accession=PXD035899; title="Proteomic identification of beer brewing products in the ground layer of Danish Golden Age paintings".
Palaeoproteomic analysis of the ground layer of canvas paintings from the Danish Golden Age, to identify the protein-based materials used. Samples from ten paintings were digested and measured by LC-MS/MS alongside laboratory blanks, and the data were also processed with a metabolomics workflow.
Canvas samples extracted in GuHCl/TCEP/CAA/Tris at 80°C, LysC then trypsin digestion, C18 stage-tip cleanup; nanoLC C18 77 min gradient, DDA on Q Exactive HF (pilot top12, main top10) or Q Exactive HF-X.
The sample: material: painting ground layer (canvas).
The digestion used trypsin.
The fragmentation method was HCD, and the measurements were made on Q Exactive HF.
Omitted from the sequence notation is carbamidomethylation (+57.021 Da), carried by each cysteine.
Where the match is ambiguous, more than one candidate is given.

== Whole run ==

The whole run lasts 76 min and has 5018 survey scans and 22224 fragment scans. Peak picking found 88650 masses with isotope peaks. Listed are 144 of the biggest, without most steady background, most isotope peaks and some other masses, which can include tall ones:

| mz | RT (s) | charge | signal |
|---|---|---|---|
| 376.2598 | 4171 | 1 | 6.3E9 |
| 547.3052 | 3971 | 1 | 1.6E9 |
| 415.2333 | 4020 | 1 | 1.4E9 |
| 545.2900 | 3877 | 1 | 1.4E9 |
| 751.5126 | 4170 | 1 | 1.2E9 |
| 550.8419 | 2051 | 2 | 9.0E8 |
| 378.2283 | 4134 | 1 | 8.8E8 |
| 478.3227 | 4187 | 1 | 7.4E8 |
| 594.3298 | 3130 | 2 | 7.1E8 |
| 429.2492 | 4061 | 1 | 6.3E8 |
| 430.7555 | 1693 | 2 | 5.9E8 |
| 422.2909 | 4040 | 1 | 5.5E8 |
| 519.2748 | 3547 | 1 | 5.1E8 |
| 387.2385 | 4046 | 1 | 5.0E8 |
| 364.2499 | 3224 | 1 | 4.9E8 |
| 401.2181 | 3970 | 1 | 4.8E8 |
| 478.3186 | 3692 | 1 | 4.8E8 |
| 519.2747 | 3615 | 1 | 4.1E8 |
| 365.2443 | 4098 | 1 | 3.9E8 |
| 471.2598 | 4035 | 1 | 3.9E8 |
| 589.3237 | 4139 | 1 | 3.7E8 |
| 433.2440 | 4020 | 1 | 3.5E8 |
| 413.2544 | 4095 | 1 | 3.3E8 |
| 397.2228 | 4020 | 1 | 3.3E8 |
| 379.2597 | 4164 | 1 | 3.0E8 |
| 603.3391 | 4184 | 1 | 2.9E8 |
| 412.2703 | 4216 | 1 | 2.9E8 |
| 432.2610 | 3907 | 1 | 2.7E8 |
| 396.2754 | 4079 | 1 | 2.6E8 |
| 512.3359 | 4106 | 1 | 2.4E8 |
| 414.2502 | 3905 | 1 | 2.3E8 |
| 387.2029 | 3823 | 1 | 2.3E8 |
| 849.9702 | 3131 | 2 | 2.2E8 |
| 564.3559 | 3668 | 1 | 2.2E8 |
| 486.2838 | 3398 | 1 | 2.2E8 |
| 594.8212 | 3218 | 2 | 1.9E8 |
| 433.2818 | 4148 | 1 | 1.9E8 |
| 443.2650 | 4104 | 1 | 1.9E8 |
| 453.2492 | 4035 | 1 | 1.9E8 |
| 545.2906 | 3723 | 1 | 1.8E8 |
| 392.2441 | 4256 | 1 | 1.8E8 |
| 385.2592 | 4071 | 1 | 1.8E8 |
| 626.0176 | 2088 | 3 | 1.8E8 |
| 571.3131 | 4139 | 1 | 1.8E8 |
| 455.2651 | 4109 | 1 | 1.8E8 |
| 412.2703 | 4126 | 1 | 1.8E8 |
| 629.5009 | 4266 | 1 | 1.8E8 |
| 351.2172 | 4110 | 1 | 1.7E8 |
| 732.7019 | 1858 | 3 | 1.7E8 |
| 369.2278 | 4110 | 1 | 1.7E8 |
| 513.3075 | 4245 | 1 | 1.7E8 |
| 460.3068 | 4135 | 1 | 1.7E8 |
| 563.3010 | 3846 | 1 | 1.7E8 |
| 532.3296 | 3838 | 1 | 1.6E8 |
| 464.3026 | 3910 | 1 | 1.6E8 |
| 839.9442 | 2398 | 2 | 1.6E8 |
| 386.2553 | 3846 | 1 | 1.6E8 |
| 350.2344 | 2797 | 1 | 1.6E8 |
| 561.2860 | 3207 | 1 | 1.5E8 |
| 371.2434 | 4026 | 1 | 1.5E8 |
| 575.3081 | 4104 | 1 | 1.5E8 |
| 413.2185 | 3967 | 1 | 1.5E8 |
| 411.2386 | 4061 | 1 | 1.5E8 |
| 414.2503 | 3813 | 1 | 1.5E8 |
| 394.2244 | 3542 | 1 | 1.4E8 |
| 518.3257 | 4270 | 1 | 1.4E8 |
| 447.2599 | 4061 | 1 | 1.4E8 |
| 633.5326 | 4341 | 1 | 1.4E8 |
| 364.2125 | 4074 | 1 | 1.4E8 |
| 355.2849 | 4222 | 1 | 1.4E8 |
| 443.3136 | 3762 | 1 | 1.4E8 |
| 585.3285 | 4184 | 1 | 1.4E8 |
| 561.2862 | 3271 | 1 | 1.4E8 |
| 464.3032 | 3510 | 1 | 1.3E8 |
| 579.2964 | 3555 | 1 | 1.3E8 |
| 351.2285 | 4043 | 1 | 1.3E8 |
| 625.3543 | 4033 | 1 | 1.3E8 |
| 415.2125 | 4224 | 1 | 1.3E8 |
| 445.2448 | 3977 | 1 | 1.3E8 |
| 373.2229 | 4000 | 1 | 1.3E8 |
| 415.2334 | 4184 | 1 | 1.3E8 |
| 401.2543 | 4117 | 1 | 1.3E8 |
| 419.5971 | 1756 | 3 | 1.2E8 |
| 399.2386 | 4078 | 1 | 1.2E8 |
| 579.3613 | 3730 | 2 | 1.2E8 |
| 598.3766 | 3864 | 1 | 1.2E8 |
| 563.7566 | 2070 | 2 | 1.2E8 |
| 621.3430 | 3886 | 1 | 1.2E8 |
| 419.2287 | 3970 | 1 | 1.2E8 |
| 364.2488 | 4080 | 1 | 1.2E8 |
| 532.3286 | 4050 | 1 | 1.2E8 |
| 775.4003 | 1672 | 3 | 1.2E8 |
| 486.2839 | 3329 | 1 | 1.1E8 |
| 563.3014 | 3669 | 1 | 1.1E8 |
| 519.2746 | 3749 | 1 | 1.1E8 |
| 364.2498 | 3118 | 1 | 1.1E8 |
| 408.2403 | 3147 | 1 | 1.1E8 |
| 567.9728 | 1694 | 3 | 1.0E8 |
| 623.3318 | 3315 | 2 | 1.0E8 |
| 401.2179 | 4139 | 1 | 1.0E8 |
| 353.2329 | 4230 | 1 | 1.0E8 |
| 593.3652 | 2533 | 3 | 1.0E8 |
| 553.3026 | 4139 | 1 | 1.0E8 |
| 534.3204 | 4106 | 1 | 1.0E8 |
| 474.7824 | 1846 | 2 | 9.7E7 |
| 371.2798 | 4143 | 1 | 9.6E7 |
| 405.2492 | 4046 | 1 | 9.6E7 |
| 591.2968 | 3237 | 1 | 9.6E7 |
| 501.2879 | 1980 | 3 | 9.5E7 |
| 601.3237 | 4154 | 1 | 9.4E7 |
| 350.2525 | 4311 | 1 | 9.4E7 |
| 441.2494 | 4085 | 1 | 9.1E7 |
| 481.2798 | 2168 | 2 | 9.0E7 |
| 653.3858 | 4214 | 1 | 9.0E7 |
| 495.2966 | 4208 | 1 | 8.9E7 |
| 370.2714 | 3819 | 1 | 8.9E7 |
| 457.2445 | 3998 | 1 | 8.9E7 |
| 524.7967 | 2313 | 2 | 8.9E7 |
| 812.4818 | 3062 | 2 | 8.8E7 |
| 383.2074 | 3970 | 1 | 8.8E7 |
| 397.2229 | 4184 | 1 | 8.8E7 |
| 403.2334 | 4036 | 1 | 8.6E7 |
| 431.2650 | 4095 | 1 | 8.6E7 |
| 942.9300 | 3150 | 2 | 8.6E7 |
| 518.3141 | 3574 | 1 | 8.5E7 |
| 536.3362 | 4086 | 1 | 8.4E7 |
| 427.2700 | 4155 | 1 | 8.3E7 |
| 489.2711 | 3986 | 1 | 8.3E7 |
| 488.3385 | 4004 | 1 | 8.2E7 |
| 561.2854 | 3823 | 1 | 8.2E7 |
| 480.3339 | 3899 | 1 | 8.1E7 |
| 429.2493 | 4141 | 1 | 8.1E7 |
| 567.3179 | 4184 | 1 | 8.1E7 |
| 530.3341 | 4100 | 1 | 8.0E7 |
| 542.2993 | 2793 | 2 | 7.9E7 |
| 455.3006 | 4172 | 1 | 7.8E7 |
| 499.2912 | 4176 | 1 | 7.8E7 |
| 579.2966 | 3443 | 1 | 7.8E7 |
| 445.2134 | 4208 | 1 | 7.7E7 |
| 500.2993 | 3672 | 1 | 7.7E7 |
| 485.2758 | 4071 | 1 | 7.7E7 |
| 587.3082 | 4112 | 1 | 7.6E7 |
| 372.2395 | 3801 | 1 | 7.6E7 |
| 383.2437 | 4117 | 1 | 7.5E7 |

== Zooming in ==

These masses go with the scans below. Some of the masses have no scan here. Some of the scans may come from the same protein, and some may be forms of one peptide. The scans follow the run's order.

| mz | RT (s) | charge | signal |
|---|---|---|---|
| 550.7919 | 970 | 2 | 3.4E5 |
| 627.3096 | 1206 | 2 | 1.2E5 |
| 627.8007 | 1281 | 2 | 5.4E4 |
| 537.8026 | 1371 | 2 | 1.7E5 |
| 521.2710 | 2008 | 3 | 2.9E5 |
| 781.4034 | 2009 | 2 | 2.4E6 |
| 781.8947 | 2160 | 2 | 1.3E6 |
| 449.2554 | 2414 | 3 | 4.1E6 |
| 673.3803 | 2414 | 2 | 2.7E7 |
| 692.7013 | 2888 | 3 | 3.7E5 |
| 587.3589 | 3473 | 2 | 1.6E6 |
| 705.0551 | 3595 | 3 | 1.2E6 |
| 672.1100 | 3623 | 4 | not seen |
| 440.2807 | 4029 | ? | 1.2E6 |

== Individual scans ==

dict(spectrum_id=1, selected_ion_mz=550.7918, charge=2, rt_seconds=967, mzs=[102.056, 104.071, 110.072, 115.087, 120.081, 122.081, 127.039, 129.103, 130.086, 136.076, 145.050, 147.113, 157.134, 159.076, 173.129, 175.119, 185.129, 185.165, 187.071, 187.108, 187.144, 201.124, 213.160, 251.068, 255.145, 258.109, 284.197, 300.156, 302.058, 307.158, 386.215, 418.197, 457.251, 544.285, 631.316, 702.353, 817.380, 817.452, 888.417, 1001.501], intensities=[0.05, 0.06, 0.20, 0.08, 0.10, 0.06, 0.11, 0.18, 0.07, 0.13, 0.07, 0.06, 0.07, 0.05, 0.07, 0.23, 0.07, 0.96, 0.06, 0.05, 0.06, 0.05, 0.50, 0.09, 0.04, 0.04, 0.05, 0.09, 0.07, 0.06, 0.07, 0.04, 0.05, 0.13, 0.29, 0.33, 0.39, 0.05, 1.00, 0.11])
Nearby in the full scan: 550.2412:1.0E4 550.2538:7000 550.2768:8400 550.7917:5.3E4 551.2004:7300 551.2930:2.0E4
Suggested sequence: VLADASSAGGPR 0.99
Source protein: Serpin-Z1B (P93693, Triticum aestivum)
Peaks accounted for: [(157.134, "int LA-CO"), (159.076, "int AS"), (175.119, "y1+"), (185.129, "int LA"), (185.165, "a2+"), (187.071, "int AD"), (213.160, "b2+"), (255.145, "y2-NH3+"), (258.109, "int ADA"), (284.197, "b3+"), (300.156, "int LAD"), (307.158, "y7-H2O++"), (386.215, "y4+"), (457.251, "y5+"), (544.285, "y6+"), (631.316, "y7+"), (702.353, "y8+"), (817.380, "y9+"), (888.417, "y10+"), (1001.501, "y11+")]

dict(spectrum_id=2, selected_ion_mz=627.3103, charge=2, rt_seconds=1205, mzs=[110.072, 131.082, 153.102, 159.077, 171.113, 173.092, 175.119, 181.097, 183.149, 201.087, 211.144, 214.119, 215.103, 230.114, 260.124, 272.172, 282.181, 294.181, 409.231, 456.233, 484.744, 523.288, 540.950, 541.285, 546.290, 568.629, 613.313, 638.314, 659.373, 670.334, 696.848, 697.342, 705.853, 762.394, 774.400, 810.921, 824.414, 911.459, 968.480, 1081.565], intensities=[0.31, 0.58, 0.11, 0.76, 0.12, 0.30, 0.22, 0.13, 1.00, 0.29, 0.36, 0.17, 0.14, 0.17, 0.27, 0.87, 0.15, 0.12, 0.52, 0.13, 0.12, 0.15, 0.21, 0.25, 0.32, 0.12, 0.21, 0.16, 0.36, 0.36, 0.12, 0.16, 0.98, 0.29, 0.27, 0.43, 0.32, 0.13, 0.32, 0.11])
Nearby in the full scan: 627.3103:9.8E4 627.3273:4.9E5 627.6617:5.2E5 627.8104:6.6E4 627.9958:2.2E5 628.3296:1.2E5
Suggested sequence: AETQSVDFQTK 0.90
Source protein: Serpin-Z1B (P93693, Triticum aestivum) (or a close relative)
Peaks accounted for: [(173.092, "a2+"), (201.087, "b2+"), (523.288, "y4+"), (638.314, "y5+"), (824.414, "y7+")]

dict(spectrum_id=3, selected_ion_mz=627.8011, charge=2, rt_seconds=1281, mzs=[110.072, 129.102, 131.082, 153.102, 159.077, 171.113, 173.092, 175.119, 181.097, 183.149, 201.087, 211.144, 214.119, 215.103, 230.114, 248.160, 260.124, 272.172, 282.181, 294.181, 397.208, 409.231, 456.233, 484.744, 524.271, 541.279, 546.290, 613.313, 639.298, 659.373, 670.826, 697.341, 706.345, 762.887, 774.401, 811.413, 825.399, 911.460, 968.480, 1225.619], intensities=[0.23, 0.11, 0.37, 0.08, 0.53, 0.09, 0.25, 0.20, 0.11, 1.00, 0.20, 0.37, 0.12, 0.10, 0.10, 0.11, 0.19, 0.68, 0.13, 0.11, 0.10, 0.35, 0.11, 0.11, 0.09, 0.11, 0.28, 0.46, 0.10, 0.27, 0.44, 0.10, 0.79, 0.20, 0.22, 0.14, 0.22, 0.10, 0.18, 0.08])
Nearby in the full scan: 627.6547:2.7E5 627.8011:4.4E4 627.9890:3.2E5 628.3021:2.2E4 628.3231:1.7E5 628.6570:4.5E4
Compared with scan 2, the neutral mass is about 0.98 Da heavier. Recurring here: that scan's b2+. Shifted by that mass: that scan's y4+ to 524.271, y5+ to 639.298, y7+ to 825.399.
Suggested sequence: AETQSVDFQ[+0.9840]TK 0.80; something else 0.20
Source protein: Serpin-Z1B (P93693, Triticum aestivum) (or a close relative), if the peptide is right
Peaks accounted for: [(129.102, "y1-H2O+"), (173.092, "a2+"), (201.087, "b2+"), (248.160, "y2+"), (524.271, "y4+"), (639.298, "y5+"), (825.399, "y7+")]

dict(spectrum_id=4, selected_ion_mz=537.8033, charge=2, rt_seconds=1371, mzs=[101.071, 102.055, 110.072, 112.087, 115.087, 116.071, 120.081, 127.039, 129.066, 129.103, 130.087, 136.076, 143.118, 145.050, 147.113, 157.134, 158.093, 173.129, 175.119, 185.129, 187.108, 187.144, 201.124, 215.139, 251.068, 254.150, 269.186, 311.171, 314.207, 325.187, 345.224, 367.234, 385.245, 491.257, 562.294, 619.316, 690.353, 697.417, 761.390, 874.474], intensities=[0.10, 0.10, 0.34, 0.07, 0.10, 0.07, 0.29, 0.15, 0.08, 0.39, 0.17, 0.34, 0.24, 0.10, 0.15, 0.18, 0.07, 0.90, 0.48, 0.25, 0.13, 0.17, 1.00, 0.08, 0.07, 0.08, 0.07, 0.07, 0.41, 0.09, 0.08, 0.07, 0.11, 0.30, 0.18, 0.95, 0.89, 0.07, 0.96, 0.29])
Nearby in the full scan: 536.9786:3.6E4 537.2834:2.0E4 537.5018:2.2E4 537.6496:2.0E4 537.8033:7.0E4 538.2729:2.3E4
Suggested sequence: SLLAAGAGSATR 0.99
Source protein: Serpin-Z1B (P93693, Triticum aestivum) (or a close relative)
Peaks accounted for: [(101.071, "int AG-CO"), (112.087, "immonium R-NH3"), (129.066, "int AG"), (157.134, "int LA-CO"), (158.093, "y1-NH3+"), (173.129, "a2+"), (175.119, "y1+"), (185.129, "int LA"), (201.124, "b2+"), (314.207, "b3+"), (367.234, "b4-H2O+"), (385.245, "b4+"), (491.257, "y5+"), (562.294, "y6+"), (619.316, "y7+"), (690.353, "y8+"), (761.390, "y9+"), (874.474, "y10+")]

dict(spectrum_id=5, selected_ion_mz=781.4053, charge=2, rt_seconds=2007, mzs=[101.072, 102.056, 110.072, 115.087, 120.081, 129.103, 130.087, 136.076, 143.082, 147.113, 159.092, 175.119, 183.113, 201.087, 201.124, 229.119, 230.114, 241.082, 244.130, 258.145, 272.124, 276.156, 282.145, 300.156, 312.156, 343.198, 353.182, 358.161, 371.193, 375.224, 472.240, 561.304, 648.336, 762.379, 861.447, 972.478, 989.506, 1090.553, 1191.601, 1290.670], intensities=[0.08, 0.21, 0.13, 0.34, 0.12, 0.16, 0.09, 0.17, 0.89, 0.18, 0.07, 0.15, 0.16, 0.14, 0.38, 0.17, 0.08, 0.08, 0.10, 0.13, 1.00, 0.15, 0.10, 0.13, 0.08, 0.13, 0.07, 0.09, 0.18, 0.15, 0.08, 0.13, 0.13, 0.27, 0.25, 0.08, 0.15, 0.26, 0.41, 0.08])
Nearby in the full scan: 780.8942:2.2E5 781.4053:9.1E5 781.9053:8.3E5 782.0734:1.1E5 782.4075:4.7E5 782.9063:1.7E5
Suggested sequence: AAEVTTQVNSWVEK 0.99
Source protein: Serpin-Z1B (P93693, Triticum aestivum) (or a close relative)
Peaks accounted for: [(101.072, "immonium Q"), (102.056, "immonium E"), (115.087, "a2+"), (129.103, "y1-H2O+"), (130.087, "y1-NH3+"), (143.082, "b2+"), (147.113, "y1+"), (159.092, "immonium W"), (183.113, "int VT-H2O"), (201.087, "int AE"), (201.124, "int VT"), (229.119, "int EV"), (230.114, "int TQ"), (244.130, "a3+"), (258.145, "y2-H2O+"), (272.124, "b3+"), (276.156, "y2+"), (282.145, "int AEV-H2O"), (300.156, "int AEV"), (343.198, "a4+"), (353.182, "b4-H2O+"), (371.193, "b4+"), (375.224, "y3+"), (472.240, "b5+"), (561.304, "y4+"), (648.336, "y5+"), (762.379, "y6+"), (861.447, "y7+"), (972.478, "y8-NH3+"), (989.506, "y8+"), (1090.553, "y9+"), (1191.601, "y10+"), (1290.670, "y11+")]

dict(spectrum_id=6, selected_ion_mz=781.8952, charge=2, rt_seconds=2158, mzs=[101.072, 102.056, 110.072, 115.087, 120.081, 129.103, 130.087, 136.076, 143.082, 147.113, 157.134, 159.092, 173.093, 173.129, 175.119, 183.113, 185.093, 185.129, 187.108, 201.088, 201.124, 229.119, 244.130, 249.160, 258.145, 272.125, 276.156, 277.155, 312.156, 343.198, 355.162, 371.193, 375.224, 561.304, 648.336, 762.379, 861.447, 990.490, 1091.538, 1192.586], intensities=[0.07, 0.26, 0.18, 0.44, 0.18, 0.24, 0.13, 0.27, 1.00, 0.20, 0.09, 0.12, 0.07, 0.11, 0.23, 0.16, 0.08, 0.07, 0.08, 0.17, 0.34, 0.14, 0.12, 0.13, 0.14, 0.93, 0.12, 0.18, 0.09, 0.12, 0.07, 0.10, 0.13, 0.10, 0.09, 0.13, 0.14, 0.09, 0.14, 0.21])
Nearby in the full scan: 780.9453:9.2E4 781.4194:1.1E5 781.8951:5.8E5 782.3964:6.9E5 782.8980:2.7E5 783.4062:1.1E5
Compared with scan 5, this peptide measures about 0.98 Da heavier. Shared peaks include scan 5's b4+, y1+, y2+, y3+, y4+, y5+, y6+ and y7+. Moved by the same mass: scan 5's y8+ to 990.490, y9+ to 1091.538, y10+ to 1192.586.
Suggested sequence: AAEVTTQ[+0.9840]VNSWVEK 0.99
Source protein: Serpin-Z1B (P93693, Triticum aestivum) (or a close relative)
Peaks accounted for: [(102.056, "immonium E"), (115.087, "a2+"), (129.103, "y1-H2O+"), (130.087, "y1-NH3+"), (143.082, "b2+"), (147.113, "y1+"), (159.092, "immonium W"), (173.093, "int AE-CO"), (173.129, "int VT-CO"), (183.113, "int VT-H2O"), (201.088, "int AE"), (201.124, "int VT"), (229.119, "int EV"), (244.130, "a3+"), (258.145, "y2-H2O+"), (272.125, "b3+"), (276.156, "y2+"), (343.198, "a4+"), (371.193, "b4+"), (375.224, "y3+"), (561.304, "y4+"), (648.336, "y5+"), (762.379, "y6+"), (861.447, "y7+"), (990.490, "y8+"), (1091.538, "y9+"), (1192.586, "y10+")]

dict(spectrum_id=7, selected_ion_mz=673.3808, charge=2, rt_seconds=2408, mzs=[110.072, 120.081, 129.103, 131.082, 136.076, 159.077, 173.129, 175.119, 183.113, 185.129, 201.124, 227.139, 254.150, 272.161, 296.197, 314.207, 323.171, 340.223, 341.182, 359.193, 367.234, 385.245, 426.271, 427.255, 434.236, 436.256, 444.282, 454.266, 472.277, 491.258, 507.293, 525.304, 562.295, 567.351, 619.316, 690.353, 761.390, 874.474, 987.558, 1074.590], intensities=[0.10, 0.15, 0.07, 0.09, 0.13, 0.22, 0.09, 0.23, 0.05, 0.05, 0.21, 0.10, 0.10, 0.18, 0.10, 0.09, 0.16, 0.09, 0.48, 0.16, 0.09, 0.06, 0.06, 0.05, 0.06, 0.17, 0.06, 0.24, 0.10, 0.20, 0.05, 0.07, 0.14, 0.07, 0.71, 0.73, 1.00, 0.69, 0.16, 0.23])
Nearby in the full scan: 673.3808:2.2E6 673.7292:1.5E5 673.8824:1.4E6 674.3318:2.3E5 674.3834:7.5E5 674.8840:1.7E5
Relative to scan 4, this peptide measures about 271.15 Da heavier. The peaks in common include scan 4's y1+, y5+, y6+, y7+, y8+, y9+ and y10+. Moved by the same mass: scan 4's b2+ to 472.277 (b5+ here).
Suggested sequence: SALSLLAAGAGSATR 0.99
Source protein: Serpin-Z1B (P93693, Triticum aestivum) (or a close relative)
Peaks accounted for: [(131.082, "a2+"), (159.077, "b2+"), (173.129, "int LS-CO"), (175.119, "y1+"), (183.113, "int LS-H2O"), (185.129, "int AL"), (201.124, "int LS"), (254.150, "b3-H2O+"), (272.161, "b3+"), (296.197, "int LSL-H2O"), (314.207, "int LSL"), (341.182, "b4-H2O+"), (359.193, "b4+"), (385.245, "int ALSL"), (434.236, "y4+"), (444.282, "a5+"), (454.266, "b5-H2O+"), (472.277, "b5+"), (491.258, "y5+"), (562.295, "y6+"), (567.351, "b6-H2O+"), (619.316, "y7+"), (690.353, "y8+"), (761.390, "y9+"), (874.474, "y10+"), (987.558, "y11+"), (1074.590, "y12+")]

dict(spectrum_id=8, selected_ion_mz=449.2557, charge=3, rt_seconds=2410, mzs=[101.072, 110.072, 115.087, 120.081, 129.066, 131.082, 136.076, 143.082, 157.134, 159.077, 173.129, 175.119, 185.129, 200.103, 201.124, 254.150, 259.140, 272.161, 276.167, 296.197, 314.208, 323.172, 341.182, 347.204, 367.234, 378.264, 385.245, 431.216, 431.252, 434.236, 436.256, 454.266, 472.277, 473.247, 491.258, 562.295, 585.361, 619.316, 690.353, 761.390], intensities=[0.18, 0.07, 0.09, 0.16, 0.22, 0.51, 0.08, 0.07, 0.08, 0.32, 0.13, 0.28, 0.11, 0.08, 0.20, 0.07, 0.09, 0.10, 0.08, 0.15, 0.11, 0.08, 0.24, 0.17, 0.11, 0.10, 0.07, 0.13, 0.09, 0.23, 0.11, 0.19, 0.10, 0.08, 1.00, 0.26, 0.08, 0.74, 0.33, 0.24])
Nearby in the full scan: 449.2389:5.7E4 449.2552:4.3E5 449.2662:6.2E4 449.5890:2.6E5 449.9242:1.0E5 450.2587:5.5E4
Same neutral mass as scan 7, in a different charge state and at about the same time. Recurring here: scan 7's b5+, y1+, y4+, y5+, y6+, y7+, y8+ and y9+.
Suggested sequence: SALSLLAAGAGSATR 0.99
Source protein: Serpin-Z1B (P93693, Triticum aestivum) (or a close relative)
Peaks accounted for: [(101.072, "int AG-CO"), (115.087, "int AA-CO"), (129.066, "int AG"), (131.082, "a2+"), (143.082, "int AA"), (157.134, "int AL-CO"), (159.077, "b2+"), (173.129, "int LS-CO"), (175.119, "y1+"), (185.129, "int AL"), (200.103, "int AAG"), (201.124, "int LS"), (254.150, "b3-H2O+"), (259.140, "y2-NH3+"), (272.161, "b3+"), (276.167, "y2+"), (296.197, "int LSL-H2O"), (314.208, "int LSL"), (341.182, "b4-H2O+"), (347.204, "y3+"), (385.245, "int ALSL"), (434.236, "y4+"), (454.266, "b5-H2O+"), (472.277, "b5+"), (473.247, "y5-H2O+"), (491.258, "y5+"), (562.295, "y6+"), (585.361, "b6+"), (619.316, "y7+"), (690.353, "y8+"), (761.390, "y9+")]

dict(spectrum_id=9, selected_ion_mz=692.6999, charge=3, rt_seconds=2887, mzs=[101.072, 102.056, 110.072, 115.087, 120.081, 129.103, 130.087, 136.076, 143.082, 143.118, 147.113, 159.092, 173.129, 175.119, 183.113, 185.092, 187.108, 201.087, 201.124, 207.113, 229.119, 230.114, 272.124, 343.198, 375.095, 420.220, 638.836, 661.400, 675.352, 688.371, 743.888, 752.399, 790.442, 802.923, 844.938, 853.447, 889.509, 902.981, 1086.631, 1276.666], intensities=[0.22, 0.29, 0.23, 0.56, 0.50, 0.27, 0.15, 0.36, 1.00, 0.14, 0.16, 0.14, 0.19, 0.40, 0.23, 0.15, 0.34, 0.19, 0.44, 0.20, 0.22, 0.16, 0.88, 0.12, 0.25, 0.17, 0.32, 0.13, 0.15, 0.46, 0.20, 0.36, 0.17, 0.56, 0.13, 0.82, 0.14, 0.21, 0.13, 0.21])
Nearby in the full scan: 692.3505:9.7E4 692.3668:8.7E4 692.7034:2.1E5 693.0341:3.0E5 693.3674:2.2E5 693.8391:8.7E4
Relative to scan 5, this peptide measures about 514.28 Da heavier. Recurring here: scan 5's b2+ and b3+. Moved by the same mass: that scan's y1+ to 661.400 (y6+ here), y2+ to 790.442 (y7+ here), y3+ to 889.509 (y8+ here), y6+ to 1276.666 (y11+ here).
Suggested sequence: AAEVTTQVNSWVEK[+14.0157]VTSGR 0.85; something else 0.15
Source protein: Serpin-Z1B (P93693, Triticum aestivum) (or a close relative)
Peaks accounted for: [(101.072, "immonium Q"), (102.056, "immonium E"), (115.087, "a2+"), (143.082, "b2+"), (159.092, "immonium W"), (173.129, "int VT-CO"), (175.119, "y1+"), (183.113, "int VT-H2O"), (201.087, "int AE"), (201.124, "int VT"), (229.119, "int EV"), (230.114, "int TQ"), (272.124, "b3+"), (420.220, "y4+"), (638.836, "y11++"), (661.400, "y6+"), (688.371, "y12++"), (743.888, "y13-NH3++"), (752.399, "y13++"), (790.442, "y7+"), (802.923, "y14++"), (844.938, "y15-NH3++"), (853.447, "y15++"), (889.509, "y8+"), (902.981, "y16++"), (1276.666, "y11+")]

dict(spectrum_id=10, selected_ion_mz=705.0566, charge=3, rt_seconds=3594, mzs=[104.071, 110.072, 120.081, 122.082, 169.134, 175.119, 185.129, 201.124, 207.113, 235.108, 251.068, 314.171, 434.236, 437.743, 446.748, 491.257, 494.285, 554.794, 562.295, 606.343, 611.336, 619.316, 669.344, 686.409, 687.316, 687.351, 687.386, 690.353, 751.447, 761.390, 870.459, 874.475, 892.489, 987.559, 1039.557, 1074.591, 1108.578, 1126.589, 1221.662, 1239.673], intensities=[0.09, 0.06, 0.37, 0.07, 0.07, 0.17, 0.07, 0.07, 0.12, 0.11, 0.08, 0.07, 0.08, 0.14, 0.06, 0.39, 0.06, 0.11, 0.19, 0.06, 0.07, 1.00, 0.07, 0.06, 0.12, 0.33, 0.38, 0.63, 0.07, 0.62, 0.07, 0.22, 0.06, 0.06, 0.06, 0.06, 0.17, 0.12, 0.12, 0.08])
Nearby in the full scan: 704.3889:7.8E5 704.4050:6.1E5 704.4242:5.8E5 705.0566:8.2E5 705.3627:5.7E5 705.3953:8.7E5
Against scan 7, the neutral mass is about 767.40 Da heavier. Shared peaks include that scan's y5+, y6+, y7+, y8+, y9+, y10+, y11+ and y12+. Shifted by that mass: that scan's b3+ to 1039.557 (b10+ here), b4+ to 1126.589 (b11+ here), b5+ to 1239.673 (b12+ here).
Suggested sequence: FSPVSLHSALSLLAAGAGSATR 0.99
Source protein: Serpin-Z1B (P93693, Triticum aestivum)
Peaks accounted for: [(110.072, "immonium H"), (120.081, "immonium F"), (175.119, "y1+"), (185.129, "int AL"), (201.124, "int SL"), (207.113, "a2+"), (235.108, "b2+"), (434.236, "y4+"), (437.743, "y10++"), (491.257, "y5+"), (494.285, "y11++"), (554.794, "b11-H2O++"), (562.295, "y6+"), (611.336, "b12-H2O++"), (619.316, "y7+"), (690.353, "y8+"), (761.390, "y9+"), (874.475, "y10+"), (987.559, "y11+"), (1039.557, "b10+"), (1074.591, "y12+"), (1108.578, "b11-H2O+"), (1126.589, "b11+"), (1221.662, "b12-H2O+"), (1239.673, "b12+")]

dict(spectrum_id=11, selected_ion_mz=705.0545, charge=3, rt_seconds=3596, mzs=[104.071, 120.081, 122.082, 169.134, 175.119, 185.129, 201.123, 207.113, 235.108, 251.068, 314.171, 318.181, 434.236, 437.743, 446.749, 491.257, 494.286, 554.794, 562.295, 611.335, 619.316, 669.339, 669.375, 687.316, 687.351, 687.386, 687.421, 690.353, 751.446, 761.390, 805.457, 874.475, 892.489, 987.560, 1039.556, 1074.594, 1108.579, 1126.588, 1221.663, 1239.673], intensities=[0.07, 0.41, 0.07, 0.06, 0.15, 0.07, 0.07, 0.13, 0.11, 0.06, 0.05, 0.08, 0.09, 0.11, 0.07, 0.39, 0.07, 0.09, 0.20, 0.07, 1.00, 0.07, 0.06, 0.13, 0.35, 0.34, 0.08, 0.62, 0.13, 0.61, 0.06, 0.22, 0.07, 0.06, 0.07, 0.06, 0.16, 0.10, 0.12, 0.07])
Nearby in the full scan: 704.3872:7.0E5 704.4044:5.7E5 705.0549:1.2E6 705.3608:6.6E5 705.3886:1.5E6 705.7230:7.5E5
The same precursor as scan 10 and at about the same time. The peaks in common include scan 10's y7+, y8+, y9+, y10+, y10++, y11+, y11++ and y12+.
Suggested sequence: FSPVSLHSALSLLAAGAGSATR 0.99
Source protein: Serpin-Z1B (P93693, Triticum aestivum)
Peaks accounted for: [(120.081, "immonium F"), (175.119, "y1+"), (185.129, "int AL"), (201.123, "int SL"), (207.113, "a2+"), (235.108, "b2+"), (434.236, "y4+"), (437.743, "y10++"), (491.257, "y5+"), (494.286, "y11++"), (554.794, "b11-H2O++"), (562.295, "y6+"), (611.335, "b12-H2O++"), (619.316, "y7+"), (690.353, "y8+"), (761.390, "y9+"), (874.475, "y10+"), (987.560, "y11+"), (1039.556, "b10+"), (1074.594, "y12+"), (1108.579, "b11-H2O+"), (1126.588, "b11+"), (1221.663, "b12-H2O+"), (1239.673, "b12+")]

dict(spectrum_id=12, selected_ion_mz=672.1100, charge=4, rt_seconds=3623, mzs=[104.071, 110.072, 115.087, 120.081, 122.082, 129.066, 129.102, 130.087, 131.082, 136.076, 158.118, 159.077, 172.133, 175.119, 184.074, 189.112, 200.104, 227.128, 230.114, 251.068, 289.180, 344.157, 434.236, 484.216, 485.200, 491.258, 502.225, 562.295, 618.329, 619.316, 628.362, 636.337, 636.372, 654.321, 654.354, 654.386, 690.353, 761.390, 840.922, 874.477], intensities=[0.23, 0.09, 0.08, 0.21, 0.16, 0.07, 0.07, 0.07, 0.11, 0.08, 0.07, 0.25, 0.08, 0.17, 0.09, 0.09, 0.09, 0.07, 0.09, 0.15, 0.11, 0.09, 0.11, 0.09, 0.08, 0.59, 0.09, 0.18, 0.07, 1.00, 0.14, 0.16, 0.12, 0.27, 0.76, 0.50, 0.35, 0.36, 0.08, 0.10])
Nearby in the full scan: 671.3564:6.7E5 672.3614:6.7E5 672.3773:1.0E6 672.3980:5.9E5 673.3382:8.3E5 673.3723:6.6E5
Compared with scan 10, the neutral mass is about 572.26 Da heavier. The peaks in common include scan 10's y1+, y4+, y5+, y6+, y7+, y8+, y9+ and y10+.
Suggested sequence: SAASNAAFSPVSLHSALSLLAAGAGSATR 0.90
Source protein: Serpin-Z1B (P93693, Triticum aestivum)
Peaks accounted for: [(110.072, "immonium H"), (120.081, "immonium F"), (129.066, "int AG"), (131.082, "a2+"), (159.077, "b2+"), (175.119, "y1+"), (200.104, "int AAG"), (230.114, "b3+"), (344.157, "int AASN"), (434.236, "y4+"), (484.216, "b6-H2O+"), (485.200, "b6-NH3+"), (491.258, "y5+"), (502.225, "b6+"), (562.295, "y6+"), (619.316, "y7+"), (690.353, "y8+"), (761.390, "y9+"), (840.922, "b18-H2O++"), (874.477, "y10+")]

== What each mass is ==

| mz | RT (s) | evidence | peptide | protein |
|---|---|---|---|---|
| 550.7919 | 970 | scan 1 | VLADASSAGGPR | Serpin-Z1B (P93693) |
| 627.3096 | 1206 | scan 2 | AETQSVDFQTK | Serpin-Z1B (P93693) (or a close relative) |
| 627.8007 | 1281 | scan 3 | AETQSVDFQ[+0.9840]TK (uncertain) | Serpin-Z1B (P93693) (or a close relative), if the peptide is right |
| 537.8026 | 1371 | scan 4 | SLLAAGAGSATR | Serpin-Z1B (P93693) (or a close relative) |
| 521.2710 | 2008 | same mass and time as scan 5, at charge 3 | AAEVTTQVNSWVEK | Serpin-Z1B (P93693) (or a close relative) |
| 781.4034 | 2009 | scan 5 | AAEVTTQVNSWVEK | Serpin-Z1B (P93693) (or a close relative) |
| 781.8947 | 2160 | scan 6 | AAEVTTQ[+0.9840]VNSWVEK | Serpin-Z1B (P93693) (or a close relative) |
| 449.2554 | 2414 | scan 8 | SALSLLAAGAGSATR | Serpin-Z1B (P93693) (or a close relative) |
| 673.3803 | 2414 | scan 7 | SALSLLAAGAGSATR | Serpin-Z1B (P93693) (or a close relative) |
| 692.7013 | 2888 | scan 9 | AAEVTTQVNSWVEK[+14.0157]VTSGR | Serpin-Z1B (P93693) (or a close relative) |
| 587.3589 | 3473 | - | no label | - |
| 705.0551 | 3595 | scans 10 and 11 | FSPVSLHSALSLLAAGAGSATR | Serpin-Z1B (P93693) |
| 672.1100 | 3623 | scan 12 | SAASNAAFSPVSLHSALSLLAAGAGSATR | Serpin-Z1B (P93693) |
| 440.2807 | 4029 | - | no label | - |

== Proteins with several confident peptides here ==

- Scans 1, 2, 4, 5, 6, 7, 8, 9, 10, 11 and 12: 8 peptides of Serpin-Z1B (P93693, Triticum aestivum). These scans cover residues 33-61, 87-98 and 127-156 of its 399 residues. 5 of the peptides could also come from a close relative. Scan 3 may belong here too.